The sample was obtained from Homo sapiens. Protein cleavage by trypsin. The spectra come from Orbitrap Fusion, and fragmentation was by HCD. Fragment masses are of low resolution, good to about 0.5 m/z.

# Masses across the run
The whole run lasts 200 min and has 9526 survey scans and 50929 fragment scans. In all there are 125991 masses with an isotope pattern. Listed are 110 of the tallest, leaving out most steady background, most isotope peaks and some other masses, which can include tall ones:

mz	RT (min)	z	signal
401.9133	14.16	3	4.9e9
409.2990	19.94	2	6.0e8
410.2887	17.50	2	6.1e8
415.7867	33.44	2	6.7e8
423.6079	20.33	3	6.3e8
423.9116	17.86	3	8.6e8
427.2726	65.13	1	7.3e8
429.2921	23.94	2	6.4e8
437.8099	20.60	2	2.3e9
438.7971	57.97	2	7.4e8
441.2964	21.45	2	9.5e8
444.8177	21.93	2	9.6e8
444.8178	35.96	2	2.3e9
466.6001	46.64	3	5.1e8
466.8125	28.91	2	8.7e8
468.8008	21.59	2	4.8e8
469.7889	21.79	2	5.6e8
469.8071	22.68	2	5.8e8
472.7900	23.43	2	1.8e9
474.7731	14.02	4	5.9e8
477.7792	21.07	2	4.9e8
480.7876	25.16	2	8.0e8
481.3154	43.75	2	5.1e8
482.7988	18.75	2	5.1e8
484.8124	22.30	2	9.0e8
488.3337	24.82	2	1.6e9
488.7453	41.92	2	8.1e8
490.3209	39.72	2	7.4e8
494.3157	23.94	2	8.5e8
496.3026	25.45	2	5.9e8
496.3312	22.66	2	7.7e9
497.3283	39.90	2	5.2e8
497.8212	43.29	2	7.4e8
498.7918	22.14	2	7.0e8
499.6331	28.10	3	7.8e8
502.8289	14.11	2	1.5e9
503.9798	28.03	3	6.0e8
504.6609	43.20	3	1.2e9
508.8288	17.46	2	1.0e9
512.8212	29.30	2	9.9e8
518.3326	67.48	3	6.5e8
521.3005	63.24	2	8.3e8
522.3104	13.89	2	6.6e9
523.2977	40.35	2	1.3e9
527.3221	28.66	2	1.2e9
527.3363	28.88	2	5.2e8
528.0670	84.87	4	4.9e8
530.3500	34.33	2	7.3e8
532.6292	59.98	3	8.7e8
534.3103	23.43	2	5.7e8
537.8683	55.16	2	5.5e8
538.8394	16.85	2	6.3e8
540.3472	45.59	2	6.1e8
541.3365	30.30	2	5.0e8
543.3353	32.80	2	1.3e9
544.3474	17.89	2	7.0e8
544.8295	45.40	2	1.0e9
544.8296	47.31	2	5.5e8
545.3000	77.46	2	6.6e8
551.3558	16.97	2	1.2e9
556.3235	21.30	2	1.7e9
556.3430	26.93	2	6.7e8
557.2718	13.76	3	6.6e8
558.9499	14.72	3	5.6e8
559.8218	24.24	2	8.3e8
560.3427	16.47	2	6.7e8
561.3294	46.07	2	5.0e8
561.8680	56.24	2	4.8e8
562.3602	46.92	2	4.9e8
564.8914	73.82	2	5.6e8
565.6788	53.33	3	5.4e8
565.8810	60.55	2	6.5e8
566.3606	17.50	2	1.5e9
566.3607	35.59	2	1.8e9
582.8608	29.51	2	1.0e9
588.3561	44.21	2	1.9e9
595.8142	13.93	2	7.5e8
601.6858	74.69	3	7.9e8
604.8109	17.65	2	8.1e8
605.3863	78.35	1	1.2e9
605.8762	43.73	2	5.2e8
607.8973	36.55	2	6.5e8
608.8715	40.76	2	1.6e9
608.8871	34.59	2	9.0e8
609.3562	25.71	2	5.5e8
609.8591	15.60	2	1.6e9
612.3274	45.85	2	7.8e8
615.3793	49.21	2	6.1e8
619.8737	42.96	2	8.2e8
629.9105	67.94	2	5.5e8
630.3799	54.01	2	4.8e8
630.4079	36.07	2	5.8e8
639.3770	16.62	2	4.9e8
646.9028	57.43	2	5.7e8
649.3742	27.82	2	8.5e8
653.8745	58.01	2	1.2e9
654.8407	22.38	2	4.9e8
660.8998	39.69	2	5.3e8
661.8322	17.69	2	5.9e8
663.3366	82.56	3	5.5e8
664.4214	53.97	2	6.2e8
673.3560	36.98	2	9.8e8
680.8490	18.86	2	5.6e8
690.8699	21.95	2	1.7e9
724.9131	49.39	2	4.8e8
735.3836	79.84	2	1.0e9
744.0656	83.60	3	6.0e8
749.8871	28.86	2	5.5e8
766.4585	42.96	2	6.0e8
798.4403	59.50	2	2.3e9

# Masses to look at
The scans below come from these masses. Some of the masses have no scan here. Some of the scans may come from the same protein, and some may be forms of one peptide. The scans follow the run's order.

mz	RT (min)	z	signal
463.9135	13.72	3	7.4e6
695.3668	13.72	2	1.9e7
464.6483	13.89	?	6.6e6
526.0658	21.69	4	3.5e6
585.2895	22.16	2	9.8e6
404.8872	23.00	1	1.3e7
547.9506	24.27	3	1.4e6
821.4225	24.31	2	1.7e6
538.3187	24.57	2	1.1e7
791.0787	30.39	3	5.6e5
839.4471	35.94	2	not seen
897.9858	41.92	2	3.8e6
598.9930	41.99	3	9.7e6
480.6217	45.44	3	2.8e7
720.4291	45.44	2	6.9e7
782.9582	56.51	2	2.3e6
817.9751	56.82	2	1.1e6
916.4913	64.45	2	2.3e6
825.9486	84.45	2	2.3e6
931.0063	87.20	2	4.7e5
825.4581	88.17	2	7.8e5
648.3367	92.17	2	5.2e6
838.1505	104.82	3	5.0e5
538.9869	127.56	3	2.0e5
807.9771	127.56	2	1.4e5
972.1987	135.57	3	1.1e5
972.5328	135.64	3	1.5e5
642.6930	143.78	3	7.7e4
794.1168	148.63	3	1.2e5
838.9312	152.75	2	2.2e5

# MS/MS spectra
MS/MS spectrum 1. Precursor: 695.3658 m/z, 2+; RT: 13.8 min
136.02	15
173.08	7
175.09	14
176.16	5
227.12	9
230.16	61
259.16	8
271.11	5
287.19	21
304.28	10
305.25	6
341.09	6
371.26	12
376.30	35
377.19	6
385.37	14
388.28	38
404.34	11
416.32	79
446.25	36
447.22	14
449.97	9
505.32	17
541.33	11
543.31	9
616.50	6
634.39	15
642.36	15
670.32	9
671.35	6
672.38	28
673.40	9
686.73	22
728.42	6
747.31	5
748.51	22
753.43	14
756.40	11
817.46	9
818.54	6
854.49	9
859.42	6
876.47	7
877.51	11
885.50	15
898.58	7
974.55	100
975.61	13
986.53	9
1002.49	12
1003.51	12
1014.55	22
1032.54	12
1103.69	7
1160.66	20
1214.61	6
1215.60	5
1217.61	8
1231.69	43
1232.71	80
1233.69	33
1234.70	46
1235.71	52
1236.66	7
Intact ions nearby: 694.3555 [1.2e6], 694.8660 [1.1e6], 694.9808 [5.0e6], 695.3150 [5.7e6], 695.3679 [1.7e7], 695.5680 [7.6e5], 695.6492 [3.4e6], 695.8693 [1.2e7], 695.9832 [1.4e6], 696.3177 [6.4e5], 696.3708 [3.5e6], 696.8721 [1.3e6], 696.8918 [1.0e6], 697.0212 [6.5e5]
Fragment matches: 376.30 (y1) | 505.32 (y2) | 634.39 (y3) | 748.51 (y4) | 877.51 (y5) | 974.55 (y6) | 1103.69 (y7) | 287.19 (b1) | 416.32 (b2) | 642.36 (b4) | 756.40 (b5) | 885.50 (b6) | 1014.55 (b7) | 616.50 (y3-H2O) | 859.42 (y5-H2O) | 543.31 (y7-H2O++) | 259.16 (a1) | 388.28 (a2) | 728.42 (a5) | 986.53 (a7) | 686.73 (p-H2O++) | 377.19 (y1 M+1) | 975.61 (y6 M+1)
Candidate: [TMT6plex]-GEPENEEK[TMT6plex] (secure)

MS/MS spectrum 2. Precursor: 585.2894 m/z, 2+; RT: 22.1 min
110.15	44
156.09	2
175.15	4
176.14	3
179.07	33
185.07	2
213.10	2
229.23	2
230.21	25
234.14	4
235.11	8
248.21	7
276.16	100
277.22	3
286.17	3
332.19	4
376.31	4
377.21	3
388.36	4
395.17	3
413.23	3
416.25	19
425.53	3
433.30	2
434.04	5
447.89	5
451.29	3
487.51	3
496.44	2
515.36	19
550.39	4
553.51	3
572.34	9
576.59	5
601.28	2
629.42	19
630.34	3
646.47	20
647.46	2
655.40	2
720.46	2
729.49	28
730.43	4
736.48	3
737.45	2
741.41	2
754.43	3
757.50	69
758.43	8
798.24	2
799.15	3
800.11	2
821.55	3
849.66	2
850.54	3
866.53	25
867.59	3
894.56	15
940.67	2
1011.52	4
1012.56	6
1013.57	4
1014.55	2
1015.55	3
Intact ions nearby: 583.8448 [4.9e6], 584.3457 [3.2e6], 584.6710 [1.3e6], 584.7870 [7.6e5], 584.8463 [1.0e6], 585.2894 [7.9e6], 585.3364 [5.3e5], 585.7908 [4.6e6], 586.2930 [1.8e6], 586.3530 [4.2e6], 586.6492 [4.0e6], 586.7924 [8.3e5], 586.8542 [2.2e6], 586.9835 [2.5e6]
Fragment matches: 179.07 (y1) | 276.16 (y2) | 413.23 (y3) | 655.40 (y6) | 754.43 (y7) | 416.25 (b1) | 515.36 (b2) | 572.34 (b3) | 629.42 (b4) | 757.50 (b5) | 894.56 (b6) | 395.17 (y3-H2O) | 388.36 (a1) | 729.49 (a5) | 866.53 (a6) | 110.15 (imm(H)) | 630.34 (b4 M+1) | 758.43 (b5 M+1)
Candidate: [TMT6plex]-WVGGQHPC[Carbamidomethyl] (secure)

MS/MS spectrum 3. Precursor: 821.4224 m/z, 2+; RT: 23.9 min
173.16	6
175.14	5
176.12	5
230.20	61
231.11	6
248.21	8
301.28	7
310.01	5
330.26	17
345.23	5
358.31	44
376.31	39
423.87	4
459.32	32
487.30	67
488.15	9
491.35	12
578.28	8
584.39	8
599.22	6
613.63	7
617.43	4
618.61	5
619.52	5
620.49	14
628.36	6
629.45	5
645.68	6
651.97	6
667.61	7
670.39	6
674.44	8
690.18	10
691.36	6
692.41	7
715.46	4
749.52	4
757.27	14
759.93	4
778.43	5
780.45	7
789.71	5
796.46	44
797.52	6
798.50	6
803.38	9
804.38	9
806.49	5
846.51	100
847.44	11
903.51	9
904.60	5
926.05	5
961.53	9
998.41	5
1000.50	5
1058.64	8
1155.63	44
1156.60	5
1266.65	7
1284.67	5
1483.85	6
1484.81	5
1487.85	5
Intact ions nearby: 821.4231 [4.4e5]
Fragment matches: 376.31 (y1) | 491.35 (y2) | 620.49 (y3) | 749.52 (y4) | 846.51 (y5) | 423.87 (y5++) | 961.53 (y6) | 1058.64 (y7) | 1155.63 (y8) | 578.28 (y8++) | 1284.67 (y9) | 358.31 (b1) | 487.30 (b2) | 584.39 (b3) | 796.46 (b5) | 778.43 (b5-H2O) | 330.26 (a1) | 459.32 (a2) | 488.15 (b2 M+1) | 797.52 (b5 M+1) | 847.44 (y5 M+1) | 1156.60 (y8 M+1)
Candidate: [TMT6plex]-QEPPDPEEDK[TMT6plex] (secure)

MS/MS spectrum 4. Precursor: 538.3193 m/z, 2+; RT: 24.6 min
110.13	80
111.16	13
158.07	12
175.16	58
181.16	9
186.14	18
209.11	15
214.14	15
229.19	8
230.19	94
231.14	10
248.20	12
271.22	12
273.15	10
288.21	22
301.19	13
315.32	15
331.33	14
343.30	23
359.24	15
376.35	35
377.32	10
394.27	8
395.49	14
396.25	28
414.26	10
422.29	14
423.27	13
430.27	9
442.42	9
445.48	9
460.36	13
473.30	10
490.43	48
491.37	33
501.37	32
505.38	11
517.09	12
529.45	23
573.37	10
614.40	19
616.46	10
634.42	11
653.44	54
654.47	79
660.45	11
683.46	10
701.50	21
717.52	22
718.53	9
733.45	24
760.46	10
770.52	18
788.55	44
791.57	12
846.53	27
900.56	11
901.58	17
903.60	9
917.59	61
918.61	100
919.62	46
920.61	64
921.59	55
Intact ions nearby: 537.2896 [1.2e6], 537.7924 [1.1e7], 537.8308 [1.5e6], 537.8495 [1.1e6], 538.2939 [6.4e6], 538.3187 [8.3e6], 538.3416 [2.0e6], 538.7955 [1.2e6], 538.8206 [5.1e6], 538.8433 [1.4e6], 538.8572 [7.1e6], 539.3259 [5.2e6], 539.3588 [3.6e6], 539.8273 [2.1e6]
Fragment matches: 175.16 (y1) | 717.52 (y7) | 359.24 (b1) | 430.27 (b2) | 501.37 (b3) | 614.40 (b4) | 701.50 (b5) | 788.55 (b6) | 901.58 (b7) | 271.22 (y2-NH3) | 683.46 (b5-H2O) | 770.52 (b6-H2O) | 331.33 (a1) | 473.30 (a3) | 288.21 (y2 or y5++) | 529.45 (p-H2O++) | 718.53 (y7 M+1)
Candidate: [TMT6plex]-EAAISSLR (secure)

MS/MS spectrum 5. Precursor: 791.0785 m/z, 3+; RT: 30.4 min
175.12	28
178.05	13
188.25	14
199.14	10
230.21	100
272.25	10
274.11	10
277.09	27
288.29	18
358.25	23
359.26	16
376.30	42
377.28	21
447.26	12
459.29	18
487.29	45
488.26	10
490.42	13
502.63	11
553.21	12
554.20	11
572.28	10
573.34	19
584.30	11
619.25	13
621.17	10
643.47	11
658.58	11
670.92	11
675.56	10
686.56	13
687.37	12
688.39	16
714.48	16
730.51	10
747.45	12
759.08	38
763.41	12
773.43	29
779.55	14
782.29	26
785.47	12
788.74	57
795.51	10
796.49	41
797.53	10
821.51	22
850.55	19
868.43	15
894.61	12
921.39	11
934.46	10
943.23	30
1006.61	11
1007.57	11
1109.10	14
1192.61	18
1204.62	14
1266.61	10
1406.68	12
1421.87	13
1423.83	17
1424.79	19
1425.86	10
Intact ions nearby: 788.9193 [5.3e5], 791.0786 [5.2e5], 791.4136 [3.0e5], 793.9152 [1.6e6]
Compared with scan 3, this peptide measures about 729.38 Da heavier. The peaks in common include scan 3's b1, b2, b3, b5 and y1. Moved by the same mass, divided by the ion's charge: that scan's y5++ to 788.74 (y9++ here), y8++ to 943.23 (y12++ here).
Fragment matches: 376.30 (y1) | 490.42 (y2) | 619.25 (y3) | 675.56 (y7++) | 788.74 (y9++) | 894.61 (y11++) | 943.23 (y12++) | 1007.57 (y13++) | 358.25 (b1) | 487.29 (b2) | 584.30 (b3) | 796.49 (b5) | 1266.61 (b9) | 459.29 (a2) | 785.47 (p-H2O+++) | 488.26 (b2 M+1) | 797.53 (b5 M+1)
Candidate: [TMT6plex]-QEPPDPEEDK[TMT6plex]EENK[TMT6plex] (secure)

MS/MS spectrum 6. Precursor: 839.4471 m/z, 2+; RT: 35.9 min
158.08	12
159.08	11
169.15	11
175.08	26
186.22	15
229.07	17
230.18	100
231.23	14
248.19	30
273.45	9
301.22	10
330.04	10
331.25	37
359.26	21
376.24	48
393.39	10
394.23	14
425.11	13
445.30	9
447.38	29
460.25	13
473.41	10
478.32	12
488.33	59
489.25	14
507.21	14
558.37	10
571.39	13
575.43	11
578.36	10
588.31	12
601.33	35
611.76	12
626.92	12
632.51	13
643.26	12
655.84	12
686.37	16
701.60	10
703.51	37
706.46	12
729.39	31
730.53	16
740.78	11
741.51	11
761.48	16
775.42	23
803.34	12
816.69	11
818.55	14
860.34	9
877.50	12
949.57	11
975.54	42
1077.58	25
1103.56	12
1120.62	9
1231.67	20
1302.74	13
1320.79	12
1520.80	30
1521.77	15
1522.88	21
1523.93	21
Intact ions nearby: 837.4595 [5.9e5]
Fragment matches: 376.24 (y1) | 447.38 (y2) | 575.43 (y3) | 703.51 (y4) | 818.55 (y5) | 949.57 (y6) | 1077.58 (y7) | 359.26 (b1) | 488.33 (b2) | 601.33 (b3) | 729.39 (b4) | 860.34 (b5) | 975.54 (b6) | 1103.56 (b7) | 1231.67 (b8) | 558.37 (y3-NH3) | 686.37 (y4-NH3) | 331.25 (a1) | 460.25 (a2) | 1302.74 (b9 or y9-NH3) | 489.25 (b2 M+1) | 730.53 (b4 M+1)
Candidate: [TMT6plex]-EELQMDQQAK[TMT6plex] (secure)

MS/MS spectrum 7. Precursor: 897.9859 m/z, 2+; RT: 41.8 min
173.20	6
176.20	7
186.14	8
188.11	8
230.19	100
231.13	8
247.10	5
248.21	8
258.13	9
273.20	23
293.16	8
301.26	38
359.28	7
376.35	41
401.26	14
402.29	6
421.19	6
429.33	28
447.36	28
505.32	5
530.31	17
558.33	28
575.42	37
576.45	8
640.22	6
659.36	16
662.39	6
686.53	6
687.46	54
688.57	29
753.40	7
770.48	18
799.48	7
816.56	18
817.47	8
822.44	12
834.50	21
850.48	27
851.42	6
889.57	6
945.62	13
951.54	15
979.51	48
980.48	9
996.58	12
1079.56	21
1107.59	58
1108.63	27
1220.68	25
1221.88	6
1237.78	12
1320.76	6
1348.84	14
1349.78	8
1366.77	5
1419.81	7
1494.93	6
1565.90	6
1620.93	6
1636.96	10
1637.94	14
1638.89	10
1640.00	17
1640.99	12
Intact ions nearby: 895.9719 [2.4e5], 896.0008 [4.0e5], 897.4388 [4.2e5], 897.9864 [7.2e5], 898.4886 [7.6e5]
Fragment matches: 376.35 (y1) | 447.36 (y2) | 575.42 (y3) | 816.56 (y5) | 945.62 (y6) | 1108.63 (y7) | 1237.78 (y8) | 1366.77 (y9) | 1494.93 (y10) | 301.26 (b1) | 429.33 (b2) | 558.33 (b3) | 687.46 (b4) | 850.48 (b5) | 979.51 (b6) | 1107.59 (b7) | 1220.68 (b8) | 1419.81 (b10) | 359.28 (y1-NH3) | 799.48 (y5-NH3) | 273.20 (a1) | 401.26 (a2) | 530.31 (a3) | 659.36 (a4) | 822.44 (a5) | 951.54 (a6) | 1079.56 (a7) | 1320.76 (a9) | 1348.84 (b9 or y9-H2O) | 576.45 (y3 M+1) | 817.47 (y5 M+1) | 851.42 (b5 M+1) | 980.48 (b6 M+1) | 1221.88 (b8 M+1)
Candidate: [TMT6plex]-AQEEYEQIQAK[TMT6plex] (secure)

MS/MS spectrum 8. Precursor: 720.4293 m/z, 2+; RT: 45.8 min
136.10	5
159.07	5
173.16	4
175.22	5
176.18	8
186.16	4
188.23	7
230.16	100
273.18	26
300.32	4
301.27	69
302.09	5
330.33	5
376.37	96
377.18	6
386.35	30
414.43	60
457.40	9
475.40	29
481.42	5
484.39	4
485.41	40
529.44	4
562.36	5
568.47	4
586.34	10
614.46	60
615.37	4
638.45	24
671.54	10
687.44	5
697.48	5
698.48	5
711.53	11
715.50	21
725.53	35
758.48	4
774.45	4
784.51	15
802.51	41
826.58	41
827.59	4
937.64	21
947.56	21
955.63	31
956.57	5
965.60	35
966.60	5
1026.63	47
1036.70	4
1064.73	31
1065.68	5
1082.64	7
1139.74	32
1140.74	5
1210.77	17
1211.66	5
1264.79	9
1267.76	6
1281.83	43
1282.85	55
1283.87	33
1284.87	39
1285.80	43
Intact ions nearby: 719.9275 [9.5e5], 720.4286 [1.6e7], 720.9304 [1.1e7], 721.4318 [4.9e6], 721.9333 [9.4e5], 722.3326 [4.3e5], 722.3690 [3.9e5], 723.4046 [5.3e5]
Fragment matches: 376.37 (y1) | 475.40 (y2) | 638.45 (y3) | 725.53 (y4) | 826.58 (y5) | 955.63 (y6) | 1026.63 (y7) | 1139.74 (y8) | 301.27 (b1) | 414.43 (b2) | 485.41 (b3) | 614.46 (b4) | 715.50 (b5) | 802.51 (b6) | 965.60 (b7) | 1064.73 (b8) | 697.48 (b5-H2O) | 784.51 (b6-H2O) | 947.56 (b7-H2O) | 273.18 (a1) | 386.35 (a2) | 687.44 (a5) | 774.45 (a6) | 1036.70 (a8) | 457.40 (a3 or y2-H2O) | 937.64 (y6-H2O or a7) | 711.53 (p-H2O++) | 136.10 (imm(Y)) | 377.18 (y1 M+1) | 615.37 (b4 M+1) | 827.59 (y5 M+1) | 956.57 (y6 M+1) | 966.60 (b7 M+1) | 1065.68 (b8 M+1) | 1140.74 (y8 M+1)
Candidate: [TMT6plex]-ALAETSYVK[TMT6plex] (secure)

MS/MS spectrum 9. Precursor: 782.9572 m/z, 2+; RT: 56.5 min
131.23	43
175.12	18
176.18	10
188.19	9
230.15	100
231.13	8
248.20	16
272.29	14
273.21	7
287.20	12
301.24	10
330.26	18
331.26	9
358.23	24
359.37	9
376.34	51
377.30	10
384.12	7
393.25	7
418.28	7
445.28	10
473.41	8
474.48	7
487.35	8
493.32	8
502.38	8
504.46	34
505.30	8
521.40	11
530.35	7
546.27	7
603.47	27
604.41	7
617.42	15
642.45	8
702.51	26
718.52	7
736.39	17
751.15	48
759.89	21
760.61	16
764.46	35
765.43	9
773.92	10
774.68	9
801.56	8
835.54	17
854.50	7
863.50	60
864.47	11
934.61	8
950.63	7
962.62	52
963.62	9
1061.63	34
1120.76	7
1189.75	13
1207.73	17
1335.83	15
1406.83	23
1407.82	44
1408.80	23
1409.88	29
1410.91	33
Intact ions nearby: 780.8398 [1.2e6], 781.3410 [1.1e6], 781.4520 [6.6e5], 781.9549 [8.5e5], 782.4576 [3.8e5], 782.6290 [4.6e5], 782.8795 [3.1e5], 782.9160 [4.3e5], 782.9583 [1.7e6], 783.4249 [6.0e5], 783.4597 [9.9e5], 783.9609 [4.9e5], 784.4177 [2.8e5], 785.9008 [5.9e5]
Fragment matches: 376.34 (y1) | 504.46 (y2) | 603.47 (y3) | 702.51 (y4) | 801.56 (y5) | 1120.76 (y8) | 1207.73 (y9) | 287.20 (b1) | 358.23 (b2) | 445.28 (b3) | 502.38 (b4) | 617.42 (b5) | 764.46 (b6) | 863.50 (b7) | 962.62 (b8) | 1061.63 (b9) | 487.35 (y2-NH3) | 330.26 (a2) | 835.54 (a7) | 934.61 (a8) | 1189.75 (b10 or y9-H2O) | 773.92 (p-H2O++) | 359.37 (b2 M+1) | 377.30 (y1 M+1) | 505.30 (y2 M+1) | 765.43 (b6 M+1) | 864.47 (b7 M+1) | 963.62 (b8 M+1)
Candidate: [TMT6plex]-GASGS[Formyl]FVVVQK[TMT6plex] (favoured); else [TMT6plex]-GAS[Formyl]GSFVVVQK[TMT6plex] (outside chance)

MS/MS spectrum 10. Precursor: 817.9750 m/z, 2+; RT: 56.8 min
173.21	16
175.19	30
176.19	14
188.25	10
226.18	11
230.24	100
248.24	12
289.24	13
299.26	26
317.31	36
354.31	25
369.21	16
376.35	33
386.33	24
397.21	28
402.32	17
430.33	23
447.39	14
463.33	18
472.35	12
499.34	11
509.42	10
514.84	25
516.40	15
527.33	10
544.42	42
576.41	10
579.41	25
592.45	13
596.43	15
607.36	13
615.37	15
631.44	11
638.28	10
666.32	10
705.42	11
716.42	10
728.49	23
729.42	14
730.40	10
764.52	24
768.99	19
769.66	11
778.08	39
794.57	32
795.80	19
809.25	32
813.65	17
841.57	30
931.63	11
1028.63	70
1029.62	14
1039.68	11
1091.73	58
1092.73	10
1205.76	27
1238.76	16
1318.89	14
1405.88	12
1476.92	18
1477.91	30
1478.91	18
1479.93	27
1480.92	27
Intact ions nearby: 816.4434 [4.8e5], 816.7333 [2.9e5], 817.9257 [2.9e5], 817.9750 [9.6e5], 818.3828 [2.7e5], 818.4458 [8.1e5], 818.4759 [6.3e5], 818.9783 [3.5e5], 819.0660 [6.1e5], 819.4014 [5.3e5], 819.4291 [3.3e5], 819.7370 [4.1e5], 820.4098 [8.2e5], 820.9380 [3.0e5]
Fragment matches: 175.19 (y1) | 499.34 (y4) | 596.43 (y5) | 794.57 (y7) | 1091.73 (y10) | 1205.76 (y11) | 1318.89 (y12) | 317.31 (b1) | 430.33 (b2) | 544.42 (b3) | 728.49 (b5) | 841.57 (b6) | 1039.68 (b8) | 354.31 (y3-NH3) | 579.41 (y5-NH3) | 527.33 (b3-NH3) | 289.24 (a1) | 402.32 (a2) | 516.40 (a3) | 809.25 (p-H2O++) | 729.42 (b5 M+1) | 1092.73 (y10 M+1)
Candidate: [TMT6plex]-SLNPSLPTPQPVR (secure)

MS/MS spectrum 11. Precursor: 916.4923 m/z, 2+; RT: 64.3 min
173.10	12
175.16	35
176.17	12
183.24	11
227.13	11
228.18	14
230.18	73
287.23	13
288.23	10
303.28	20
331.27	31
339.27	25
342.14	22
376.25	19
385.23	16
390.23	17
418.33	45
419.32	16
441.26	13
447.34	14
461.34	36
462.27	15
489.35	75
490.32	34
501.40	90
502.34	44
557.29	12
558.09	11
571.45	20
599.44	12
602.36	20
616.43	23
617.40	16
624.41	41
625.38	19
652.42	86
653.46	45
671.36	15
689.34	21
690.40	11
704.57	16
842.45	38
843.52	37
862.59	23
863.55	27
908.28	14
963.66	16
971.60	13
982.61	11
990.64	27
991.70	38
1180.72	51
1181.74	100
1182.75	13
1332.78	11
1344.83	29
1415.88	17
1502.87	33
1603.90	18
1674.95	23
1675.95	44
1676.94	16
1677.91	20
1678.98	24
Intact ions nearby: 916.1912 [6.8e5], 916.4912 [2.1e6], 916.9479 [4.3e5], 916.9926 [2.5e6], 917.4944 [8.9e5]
Fragment matches: 175.16 (y1) | 288.23 (y2) | 501.40 (y4) | 616.43 (y5) | 842.45 (y7) | 1180.72 (y10) | 331.27 (b1) | 418.33 (b2) | 489.35 (b3) | 652.42 (b4) | 862.59 (b6) | 990.64 (b7) | 385.23 (y3-NH3) | 599.44 (y5-NH3) | 303.28 (a1) | 390.23 (a2) | 461.34 (a3) | 624.41 (a4) | 419.32 (b2 M+1) | 653.46 (b4 M+1)
Candidate: [TMT6plex]-TSAYPLQPEDVNLR (secure)

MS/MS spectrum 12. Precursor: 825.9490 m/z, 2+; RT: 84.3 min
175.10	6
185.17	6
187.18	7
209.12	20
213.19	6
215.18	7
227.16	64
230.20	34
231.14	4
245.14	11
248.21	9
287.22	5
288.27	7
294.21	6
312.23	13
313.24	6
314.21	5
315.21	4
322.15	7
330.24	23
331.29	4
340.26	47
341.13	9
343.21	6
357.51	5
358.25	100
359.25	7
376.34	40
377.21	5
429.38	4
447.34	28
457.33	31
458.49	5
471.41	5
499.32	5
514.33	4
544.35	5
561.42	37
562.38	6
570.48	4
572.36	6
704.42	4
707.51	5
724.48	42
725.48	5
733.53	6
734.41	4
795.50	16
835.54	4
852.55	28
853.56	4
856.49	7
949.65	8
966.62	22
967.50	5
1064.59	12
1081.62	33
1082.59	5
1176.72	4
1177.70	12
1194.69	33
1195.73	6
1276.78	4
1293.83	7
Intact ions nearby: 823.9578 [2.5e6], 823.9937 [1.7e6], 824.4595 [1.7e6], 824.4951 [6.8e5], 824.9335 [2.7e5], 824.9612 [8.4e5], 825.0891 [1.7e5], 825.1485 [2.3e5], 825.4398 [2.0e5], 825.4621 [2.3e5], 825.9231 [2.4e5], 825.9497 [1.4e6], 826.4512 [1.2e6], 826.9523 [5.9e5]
Fragment matches: 376.34 (y1) | 447.34 (y2) | 561.42 (y3) | 724.48 (y4) | 795.50 (y5) | 852.55 (y6) | 966.62 (y7) | 1081.62 (y8) | 1194.69 (y9) | 1293.83 (y10) | 245.14 (b2) | 358.25 (b3) | 457.33 (b4) | 570.48 (b5) | 856.49 (b8) | 544.35 (y3-NH3) | 707.51 (y4-NH3) | 835.54 (y6-NH3) | 949.65 (y7-NH3) | 1064.59 (y8-NH3) | 1177.70 (y9-NH3) | 1276.78 (y10-NH3) | 227.16 (b2-H2O) | 340.26 (b3-H2O) | 330.24 (a3) | 377.21 (y1 M+1) | 458.49 (b4 M+1) | 562.38 (y3 M+1) | 725.48 (y4 M+1) | 853.56 (y6 M+1) | 967.50 (y7 M+1) | 1082.59 (y8 M+1) | 1195.73 (y9 M+1)
Candidate: [Acetyl]-TTLVLDNGAYNAK[TMT6plex] (secure)

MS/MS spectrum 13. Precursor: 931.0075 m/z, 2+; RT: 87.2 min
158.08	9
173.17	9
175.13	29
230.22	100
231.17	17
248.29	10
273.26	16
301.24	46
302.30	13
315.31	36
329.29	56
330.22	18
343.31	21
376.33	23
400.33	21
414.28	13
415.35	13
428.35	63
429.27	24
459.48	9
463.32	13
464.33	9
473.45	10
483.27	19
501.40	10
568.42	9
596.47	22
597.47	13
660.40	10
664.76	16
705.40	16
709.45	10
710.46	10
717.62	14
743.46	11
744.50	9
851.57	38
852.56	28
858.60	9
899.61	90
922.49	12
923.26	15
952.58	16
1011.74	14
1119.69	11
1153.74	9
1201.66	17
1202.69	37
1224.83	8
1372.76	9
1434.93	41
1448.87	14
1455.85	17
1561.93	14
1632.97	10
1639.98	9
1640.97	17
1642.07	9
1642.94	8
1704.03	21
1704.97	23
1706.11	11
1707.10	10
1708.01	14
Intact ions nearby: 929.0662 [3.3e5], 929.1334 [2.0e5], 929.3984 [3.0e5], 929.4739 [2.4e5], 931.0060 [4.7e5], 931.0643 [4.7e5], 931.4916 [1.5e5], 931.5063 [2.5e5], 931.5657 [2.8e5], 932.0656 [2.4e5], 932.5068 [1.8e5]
Fragment matches: 175.13 (y1) | 459.48 (y7++) | 301.24 (b1) | 414.28 (b2) | 501.40 (b3) | 743.46 (b5) | 158.08 (y1-NH3) | 483.27 (b3-H2O) | 596.47 (b4-H2O) | 273.26 (a1) | 473.45 (a3)
Candidate: [TMT6plex]-ALSIENSQLMEQLR (probable)

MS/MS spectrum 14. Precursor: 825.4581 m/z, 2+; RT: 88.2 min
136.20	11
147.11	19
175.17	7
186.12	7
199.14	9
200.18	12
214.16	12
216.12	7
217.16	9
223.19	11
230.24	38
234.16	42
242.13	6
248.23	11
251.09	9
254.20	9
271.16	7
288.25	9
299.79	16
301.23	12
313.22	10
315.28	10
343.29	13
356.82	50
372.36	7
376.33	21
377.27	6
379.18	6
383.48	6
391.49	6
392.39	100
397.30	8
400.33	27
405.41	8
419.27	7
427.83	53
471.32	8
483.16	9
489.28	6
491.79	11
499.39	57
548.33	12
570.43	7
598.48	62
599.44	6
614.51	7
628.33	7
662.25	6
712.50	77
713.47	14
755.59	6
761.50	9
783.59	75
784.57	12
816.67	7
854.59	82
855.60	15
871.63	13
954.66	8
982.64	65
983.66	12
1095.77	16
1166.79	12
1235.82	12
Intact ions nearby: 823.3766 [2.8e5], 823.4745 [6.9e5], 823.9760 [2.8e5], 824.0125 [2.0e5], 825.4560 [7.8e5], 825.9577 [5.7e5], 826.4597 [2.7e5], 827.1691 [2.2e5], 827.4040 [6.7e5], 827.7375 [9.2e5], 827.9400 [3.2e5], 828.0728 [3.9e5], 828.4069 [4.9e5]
Fragment matches: 147.11 (y1) | 234.16 (y2) | 397.30 (y3) | 301.23 (b1) | 400.33 (b2) | 499.39 (b3) | 598.48 (b4) | 712.50 (b5) | 783.59 (b6) | 854.59 (b7) | 982.64 (b8) | 1095.77 (b9) | 1166.79 (b10) | 216.12 (y2-H2O) | 217.16 (y2-NH3) | 379.18 (y3-H2O) | 1235.82 (b11-H2O) | 372.36 (a2) | 471.32 (a3) | 570.43 (a4) | 755.59 (a6) | 954.66 (a8) | 816.67 (p-H2O++) | 136.20 (imm(Y)) | 599.44 (b4 M+1) | 713.47 (b5 M+1) | 784.57 (b6 M+1) | 855.60 (b7 M+1) | 983.66 (b8 M+1)
Candidate: [TMT6plex]-AVVVNAAQLASYSQ (secure)

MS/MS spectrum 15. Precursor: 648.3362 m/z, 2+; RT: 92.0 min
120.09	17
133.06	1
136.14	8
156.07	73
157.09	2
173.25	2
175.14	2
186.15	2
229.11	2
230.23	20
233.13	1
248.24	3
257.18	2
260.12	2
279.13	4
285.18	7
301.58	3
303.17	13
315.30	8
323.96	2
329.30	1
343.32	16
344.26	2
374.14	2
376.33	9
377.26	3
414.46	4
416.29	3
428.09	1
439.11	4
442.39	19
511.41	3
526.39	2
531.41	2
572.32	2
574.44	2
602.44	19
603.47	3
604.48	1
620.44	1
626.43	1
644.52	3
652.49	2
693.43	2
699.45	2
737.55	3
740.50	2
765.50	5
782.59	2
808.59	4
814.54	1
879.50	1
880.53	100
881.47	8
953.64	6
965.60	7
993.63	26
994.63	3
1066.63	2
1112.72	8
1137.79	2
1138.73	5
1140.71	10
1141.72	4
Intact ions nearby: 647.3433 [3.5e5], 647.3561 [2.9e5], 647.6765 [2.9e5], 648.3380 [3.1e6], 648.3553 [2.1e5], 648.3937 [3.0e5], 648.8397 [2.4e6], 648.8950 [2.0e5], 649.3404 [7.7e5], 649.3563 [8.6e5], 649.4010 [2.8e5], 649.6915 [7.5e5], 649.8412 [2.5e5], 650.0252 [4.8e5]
Fragment matches: 156.07 (y1) | 303.17 (y2) | 416.29 (y3) | 531.41 (y4) | 953.64 (y7) | 343.32 (b1) | 442.39 (b2) | 602.44 (b3) | 765.50 (b4) | 880.53 (b5) | 993.63 (b6) | 1140.71 (b7) | 285.18 (y2-H2O) | 315.30 (a1) | 414.46 (a2) | 574.44 (a3) | 737.55 (a4) | 965.60 (a6) | 1112.72 (a7) | 120.09 (imm(F)) | 136.14 (imm(Y)) | 603.47 (b3 M+1) | 881.47 (b5 M+1) | 994.63 (b6 M+1) | 1141.72 (b7 M+1)
Candidate: [TMT6plex]-LVC[Carbamidomethyl]YDLFH (secure)

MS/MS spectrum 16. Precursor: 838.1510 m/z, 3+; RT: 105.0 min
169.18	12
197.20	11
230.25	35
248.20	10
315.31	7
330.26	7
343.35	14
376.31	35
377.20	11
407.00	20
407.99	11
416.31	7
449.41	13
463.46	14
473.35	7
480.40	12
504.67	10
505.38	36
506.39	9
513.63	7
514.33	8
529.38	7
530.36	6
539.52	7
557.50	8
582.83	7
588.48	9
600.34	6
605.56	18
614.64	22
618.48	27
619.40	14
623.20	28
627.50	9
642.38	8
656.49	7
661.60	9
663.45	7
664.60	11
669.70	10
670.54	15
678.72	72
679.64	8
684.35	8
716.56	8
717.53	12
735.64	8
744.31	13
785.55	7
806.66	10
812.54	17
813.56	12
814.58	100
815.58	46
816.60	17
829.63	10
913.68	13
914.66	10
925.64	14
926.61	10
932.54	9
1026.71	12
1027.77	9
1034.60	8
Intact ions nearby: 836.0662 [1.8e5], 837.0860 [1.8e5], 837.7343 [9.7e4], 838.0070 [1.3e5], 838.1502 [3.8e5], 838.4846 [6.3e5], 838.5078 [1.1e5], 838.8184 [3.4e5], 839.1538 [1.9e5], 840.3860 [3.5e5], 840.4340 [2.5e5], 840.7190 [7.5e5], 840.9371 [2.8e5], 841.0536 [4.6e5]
Fragment matches: 376.31 (y1) | 505.38 (y2) | 618.48 (y3) | 717.53 (y4) | 814.58 (y5) | 913.68 (y6) | 1026.71 (y7) | 343.35 (b1) | 480.40 (b2) | 627.50 (b3) | 684.35 (b4) | 812.54 (b5) | 407.00 (b5++) | 925.64 (b6) | 463.46 (b6++) | 557.50 (b8++) | 614.64 (b9++) | 678.72 (b10++) | 785.55 (y12-H2O++) | 605.56 (b9-H2O++) | 315.31 (a1) | 656.49 (a4) | 744.31 (y11++ or b11++) | 377.20 (y1 M+1) | 506.39 (y2 M+1) | 619.40 (y3 M+1) | 815.58 (y5 M+1) | 914.66 (y6 M+1) | 926.61 (b6 M+1) | 1027.77 (y7 M+1)
Candidate: [TMT6plex]-IHFGQITSNQMLVPVIEK[TMT6plex] (secure)

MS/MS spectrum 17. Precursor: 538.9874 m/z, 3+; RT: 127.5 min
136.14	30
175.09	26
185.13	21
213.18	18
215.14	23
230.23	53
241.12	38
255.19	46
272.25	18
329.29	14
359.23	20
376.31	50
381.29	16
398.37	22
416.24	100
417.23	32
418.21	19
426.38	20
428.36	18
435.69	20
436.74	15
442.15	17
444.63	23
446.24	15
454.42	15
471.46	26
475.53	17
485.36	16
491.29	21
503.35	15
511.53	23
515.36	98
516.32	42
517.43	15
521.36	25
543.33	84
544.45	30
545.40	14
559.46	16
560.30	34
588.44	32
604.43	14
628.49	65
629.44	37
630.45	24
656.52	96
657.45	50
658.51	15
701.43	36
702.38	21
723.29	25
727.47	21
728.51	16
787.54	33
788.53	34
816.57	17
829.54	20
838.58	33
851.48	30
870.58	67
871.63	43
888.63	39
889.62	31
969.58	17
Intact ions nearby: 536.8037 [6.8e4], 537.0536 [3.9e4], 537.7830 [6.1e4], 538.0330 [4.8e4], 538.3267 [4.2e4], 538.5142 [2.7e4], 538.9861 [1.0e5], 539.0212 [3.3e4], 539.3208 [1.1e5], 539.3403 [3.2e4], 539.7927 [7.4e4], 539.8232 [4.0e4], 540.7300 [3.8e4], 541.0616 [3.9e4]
Fragment matches: 175.09 (y1) | 272.25 (y2) | 359.23 (y3) | 416.24 (y4) | 515.36 (y5) | 628.49 (y6) | 727.47 (y7) | 543.33 (b3) | 656.52 (b4) | 787.54 (b5) | 888.63 (b6) | 471.46 (y9-H2O++) | 485.36 (b7-H2O++) | 417.23 (y4 M+1) | 516.32 (y5 M+1) | 544.45 (b3 M+1) | 657.45 (b4 M+1)
Candidate: [TMT6plex]-ALELMTVLVGSPR (secure)

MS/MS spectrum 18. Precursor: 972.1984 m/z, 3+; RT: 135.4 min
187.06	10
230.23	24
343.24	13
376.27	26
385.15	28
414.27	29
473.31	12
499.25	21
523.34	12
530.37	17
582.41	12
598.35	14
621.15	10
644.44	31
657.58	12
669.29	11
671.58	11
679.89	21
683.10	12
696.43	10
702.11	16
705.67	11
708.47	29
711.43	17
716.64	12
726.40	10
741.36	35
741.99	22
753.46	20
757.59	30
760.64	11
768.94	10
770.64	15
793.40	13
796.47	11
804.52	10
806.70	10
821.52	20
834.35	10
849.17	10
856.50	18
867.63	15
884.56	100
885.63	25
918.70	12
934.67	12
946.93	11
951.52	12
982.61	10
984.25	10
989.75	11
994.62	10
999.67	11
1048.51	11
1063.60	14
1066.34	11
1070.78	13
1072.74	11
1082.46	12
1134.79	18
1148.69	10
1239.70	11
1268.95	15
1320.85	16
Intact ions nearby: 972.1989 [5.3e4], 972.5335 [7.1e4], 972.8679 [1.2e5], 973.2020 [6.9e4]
Fragment matches: 376.27 (y1) | 523.34 (y2) | 708.47 (y4) | 821.52 (y5) | 934.67 (y6) | 1063.60 (y7) | 1134.79 (y8) | 1320.85 (y10) | 343.24 (b1) | 414.27 (b2) | 582.41 (b4) | 696.43 (b5) | 753.46 (b6) | 884.56 (b7) | 1082.46 (b9) | 741.36 (b13++) | 804.52 (y5-NH3) | 683.10 (b12-H2O++) | 885.63 (b7 M+1)
Candidate: [TMT6plex]-LAPANGMPTGENVISVAELINAM[Oxidation]K[TMT6plex] (secure)

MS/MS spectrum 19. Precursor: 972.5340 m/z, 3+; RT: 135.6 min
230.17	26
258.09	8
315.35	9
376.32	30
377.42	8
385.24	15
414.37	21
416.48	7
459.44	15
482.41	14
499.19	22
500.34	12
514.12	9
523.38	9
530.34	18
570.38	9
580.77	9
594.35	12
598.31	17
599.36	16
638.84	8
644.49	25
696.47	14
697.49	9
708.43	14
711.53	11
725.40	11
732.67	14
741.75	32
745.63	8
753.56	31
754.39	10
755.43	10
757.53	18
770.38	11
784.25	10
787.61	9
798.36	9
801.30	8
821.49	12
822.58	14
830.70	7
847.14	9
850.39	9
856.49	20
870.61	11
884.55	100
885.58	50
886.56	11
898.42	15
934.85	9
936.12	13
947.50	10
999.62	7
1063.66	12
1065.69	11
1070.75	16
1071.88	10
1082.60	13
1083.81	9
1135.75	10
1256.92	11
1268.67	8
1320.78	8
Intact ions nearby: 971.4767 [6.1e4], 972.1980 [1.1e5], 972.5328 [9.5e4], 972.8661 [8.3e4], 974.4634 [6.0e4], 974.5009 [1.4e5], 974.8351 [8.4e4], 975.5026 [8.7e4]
Fragment matches: 376.32 (y1) | 523.38 (y2) | 594.35 (y3) | 708.43 (y4) | 821.49 (y5) | 1063.66 (y7) | 1320.78 (y10) | 414.37 (b2) | 696.47 (b5) | 753.56 (b6) | 884.55 (b7) | 1082.60 (b9) | 1268.67 (b11) | 741.75 (b13++) | 315.35 (a1) | 856.49 (a7) | 377.42 (y1 M+1) | 754.39 (b6 M+1) | 885.58 (b7 M+1)
Candidate: [TMT6plex]-LAPANGMPTGENVISVAELINAM[Oxidation]K[TMT6plex] picked at isotope +1 (secure)

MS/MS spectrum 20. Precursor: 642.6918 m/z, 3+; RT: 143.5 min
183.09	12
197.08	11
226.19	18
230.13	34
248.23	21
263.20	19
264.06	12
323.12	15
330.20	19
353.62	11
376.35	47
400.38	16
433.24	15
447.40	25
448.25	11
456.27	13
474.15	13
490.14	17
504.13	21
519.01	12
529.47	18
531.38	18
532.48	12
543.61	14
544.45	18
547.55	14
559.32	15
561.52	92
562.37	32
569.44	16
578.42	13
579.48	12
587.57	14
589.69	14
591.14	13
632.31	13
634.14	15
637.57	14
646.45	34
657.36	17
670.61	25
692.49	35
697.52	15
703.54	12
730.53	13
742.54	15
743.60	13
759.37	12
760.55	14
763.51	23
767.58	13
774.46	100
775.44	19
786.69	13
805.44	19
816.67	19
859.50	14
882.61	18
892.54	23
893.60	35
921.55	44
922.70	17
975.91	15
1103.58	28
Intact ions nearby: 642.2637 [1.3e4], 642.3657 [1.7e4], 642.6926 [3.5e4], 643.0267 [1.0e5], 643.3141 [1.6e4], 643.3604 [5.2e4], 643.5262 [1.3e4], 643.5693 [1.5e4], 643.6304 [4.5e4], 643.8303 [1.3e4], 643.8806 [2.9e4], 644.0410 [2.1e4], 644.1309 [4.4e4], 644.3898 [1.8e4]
Fragment matches: 376.35 (y1) | 692.49 (y4) | 805.44 (y5) | 892.54 (y6) | 400.38 (b2) | 531.38 (b3) | 646.45 (b4) | 774.46 (b5) | 921.55 (b6) | 561.52 (y3 or b8++) | 775.44 (b5 M+1) | 922.70 (b6 M+1)
Candidate: [TMT6plex]-GIMDQFISLMGQK[TMT6plex] (secure)

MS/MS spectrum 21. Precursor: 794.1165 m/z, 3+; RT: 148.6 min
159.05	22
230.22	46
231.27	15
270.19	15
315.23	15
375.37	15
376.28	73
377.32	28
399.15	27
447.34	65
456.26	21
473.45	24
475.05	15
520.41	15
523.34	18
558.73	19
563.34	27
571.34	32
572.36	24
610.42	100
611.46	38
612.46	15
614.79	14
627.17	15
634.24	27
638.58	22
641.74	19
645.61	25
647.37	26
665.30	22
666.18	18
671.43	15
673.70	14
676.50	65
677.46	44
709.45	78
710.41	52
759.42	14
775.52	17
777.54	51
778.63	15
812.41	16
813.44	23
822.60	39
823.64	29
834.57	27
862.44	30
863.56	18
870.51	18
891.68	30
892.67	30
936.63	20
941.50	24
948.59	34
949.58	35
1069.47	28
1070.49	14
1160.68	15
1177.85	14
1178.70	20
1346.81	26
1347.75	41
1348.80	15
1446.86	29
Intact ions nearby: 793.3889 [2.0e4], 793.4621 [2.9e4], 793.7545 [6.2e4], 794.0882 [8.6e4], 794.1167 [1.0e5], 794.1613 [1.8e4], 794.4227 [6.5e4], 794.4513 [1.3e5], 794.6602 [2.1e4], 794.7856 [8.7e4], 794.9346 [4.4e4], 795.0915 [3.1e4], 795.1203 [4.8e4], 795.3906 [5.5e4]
Fragment matches: 376.28 (y1) | 447.34 (y2) | 610.42 (y3) | 709.45 (y4) | 822.60 (y5) | 563.34 (b2) | 676.50 (b3) | 777.54 (b4) | 891.68 (b5) | 948.59 (b6) | 1160.68 (b8) | 1346.81 (b10) | 759.42 (b4-H2O) | 159.05 (imm(W)) | 611.46 (y3 M+1) | 778.63 (b4 M+1)
Candidate: [TMT6plex]-FWITNGPDADVLIVYAK[TMT6plex] (secure)

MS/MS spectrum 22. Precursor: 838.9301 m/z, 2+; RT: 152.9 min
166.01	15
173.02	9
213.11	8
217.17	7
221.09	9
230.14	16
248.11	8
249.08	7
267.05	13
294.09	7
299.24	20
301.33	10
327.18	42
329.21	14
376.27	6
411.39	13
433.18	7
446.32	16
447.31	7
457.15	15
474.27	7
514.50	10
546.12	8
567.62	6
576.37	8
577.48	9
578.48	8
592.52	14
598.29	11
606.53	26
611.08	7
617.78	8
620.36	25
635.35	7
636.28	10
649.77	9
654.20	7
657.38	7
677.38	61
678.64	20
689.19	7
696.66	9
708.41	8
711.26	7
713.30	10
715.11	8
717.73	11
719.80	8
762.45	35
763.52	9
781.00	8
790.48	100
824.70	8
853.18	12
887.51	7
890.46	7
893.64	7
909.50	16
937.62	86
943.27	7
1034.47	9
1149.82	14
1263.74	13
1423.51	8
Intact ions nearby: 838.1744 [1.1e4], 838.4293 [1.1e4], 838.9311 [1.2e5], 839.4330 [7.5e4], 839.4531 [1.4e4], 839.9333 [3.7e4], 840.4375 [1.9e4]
Fragment matches: 166.01 (y1) | 267.05 (y2) | 887.51 (y7) | 329.21 (b1) | 457.15 (b2) | 620.36 (b3) | 677.38 (b4) | 790.48 (b5) | 937.62 (b6) | 1034.47 (b7) | 1149.82 (b8) | 1263.74 (b9) | 301.33 (a1) | 592.52 (a3) | 762.45 (a5) | 909.50 (a6)
Candidate: [TMT6plex]-VQYGIFPDNFTF (secure)

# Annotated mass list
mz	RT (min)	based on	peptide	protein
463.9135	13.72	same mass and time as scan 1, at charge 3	[TMT6plex]-GEPENEEK[TMT6plex]	HP1BP3
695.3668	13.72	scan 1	[TMT6plex]-GEPENEEK[TMT6plex]	HP1BP3
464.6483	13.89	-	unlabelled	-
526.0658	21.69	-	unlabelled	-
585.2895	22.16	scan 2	[TMT6plex]-WVGGQHPC[Carbamidomethyl]	NANS
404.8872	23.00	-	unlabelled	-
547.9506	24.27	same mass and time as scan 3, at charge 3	[TMT6plex]-QEPPDPEEDK[TMT6plex]	MBD1
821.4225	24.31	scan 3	[TMT6plex]-QEPPDPEEDK[TMT6plex]	MBD1
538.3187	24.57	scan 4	[TMT6plex]-EAAISSLR	GOLGA4
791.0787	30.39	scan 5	[TMT6plex]-QEPPDPEEDK[TMT6plex]EENK[TMT6plex]	MBD1
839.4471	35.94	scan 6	[TMT6plex]-EELQMDQQAK[TMT6plex]	GOLGA4
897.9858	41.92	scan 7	[TMT6plex]-AQEEYEQIQAK[TMT6plex]	CCDC59
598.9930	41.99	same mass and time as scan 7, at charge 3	[TMT6plex]-AQEEYEQIQAK[TMT6plex]	CCDC59
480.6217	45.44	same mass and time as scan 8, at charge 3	[TMT6plex]-ALAETSYVK[TMT6plex]	MAGEA4 (or a close relative)
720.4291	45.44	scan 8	[TMT6plex]-ALAETSYVK[TMT6plex]	MAGEA4 (or a close relative)
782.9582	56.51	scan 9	[TMT6plex]-GASGS[Formyl]FVVVQK[TMT6plex] (site uncertain)	HP1BP3
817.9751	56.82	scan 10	[TMT6plex]-SLNPSLPTPQPVR	WDR3
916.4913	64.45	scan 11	[TMT6plex]-TSAYPLQPEDVNLR	NANS
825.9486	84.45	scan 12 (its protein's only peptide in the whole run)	[Acetyl]-TTLVLDNGAYNAK[TMT6plex]	ACTR6 (rests on one peptide)
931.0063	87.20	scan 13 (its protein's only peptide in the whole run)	[TMT6plex]-ALSIENSQLMEQLR	LDOC1 (rests on one peptide)
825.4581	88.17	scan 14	[TMT6plex]-AVVVNAAQLASYSQ	SLC25A11
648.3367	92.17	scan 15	[TMT6plex]-LVC[Carbamidomethyl]YDLFH	ZFPL1
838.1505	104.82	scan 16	[TMT6plex]-IHFGQITSNQMLVPVIEK[TMT6plex]	WDR3
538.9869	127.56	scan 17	[TMT6plex]-ALELMTVLVGSPR	GALK1
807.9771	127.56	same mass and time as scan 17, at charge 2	[TMT6plex]-ALELMTVLVGSPR	GALK1
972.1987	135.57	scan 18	[TMT6plex]-LAPANGMPTGENVISVAELINAM[Oxidation]K[TMT6plex]	LETM1
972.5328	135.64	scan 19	[TMT6plex]-LAPANGMPTGENVISVAELINAM[Oxidation]K[TMT6plex] picked at isotope +1	LETM1
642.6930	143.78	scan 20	[TMT6plex]-GIMDQFISLMGQK[TMT6plex]	GALK1
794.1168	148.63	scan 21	[TMT6plex]-FWITNGPDADVLIVYAK[TMT6plex]	IVD
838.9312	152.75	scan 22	[TMT6plex]-VQYGIFPDNFTF	MRPS27

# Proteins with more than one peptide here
- Scans 1 and 9: 2 peptides of Heterochromatin protein 1-binding protein 3 (HP1BP3, Q5SSJ5). These scans cover residues 98-105 and 223-233 of its 553 residues.
- Scans 2 and 11: 2 peptides of N-acetylneuraminate-9-phosphate synthase (NANS, Q9NR45). These scans cover residues 12-19 and 185-198 of its 359 residues.
- Scans 3 and 5: 2 peptides of Methyl-CpG-binding domain protein 1 (MBD1, Q9UIS9). These scans cover residues 539-552 of its 605 residues.
- Scans 4 and 6: 2 peptides of Golgin subfamily A member 4 (GOLGA4, Q13439). These scans cover residues 194-203 and 1393-1400 of its 2230 residues.
- Scans 10 and 16: 2 peptides of WD repeat-containing protein 3 (WDR3, Q9UNX4). These scans cover residues 393-405 and 862-879 of its 943 residues.
- Scans 17 and 20: 2 peptides of Galactokinase (GALK1, P51570). These scans cover residues 56-68 and 183-195 of its 392 residues.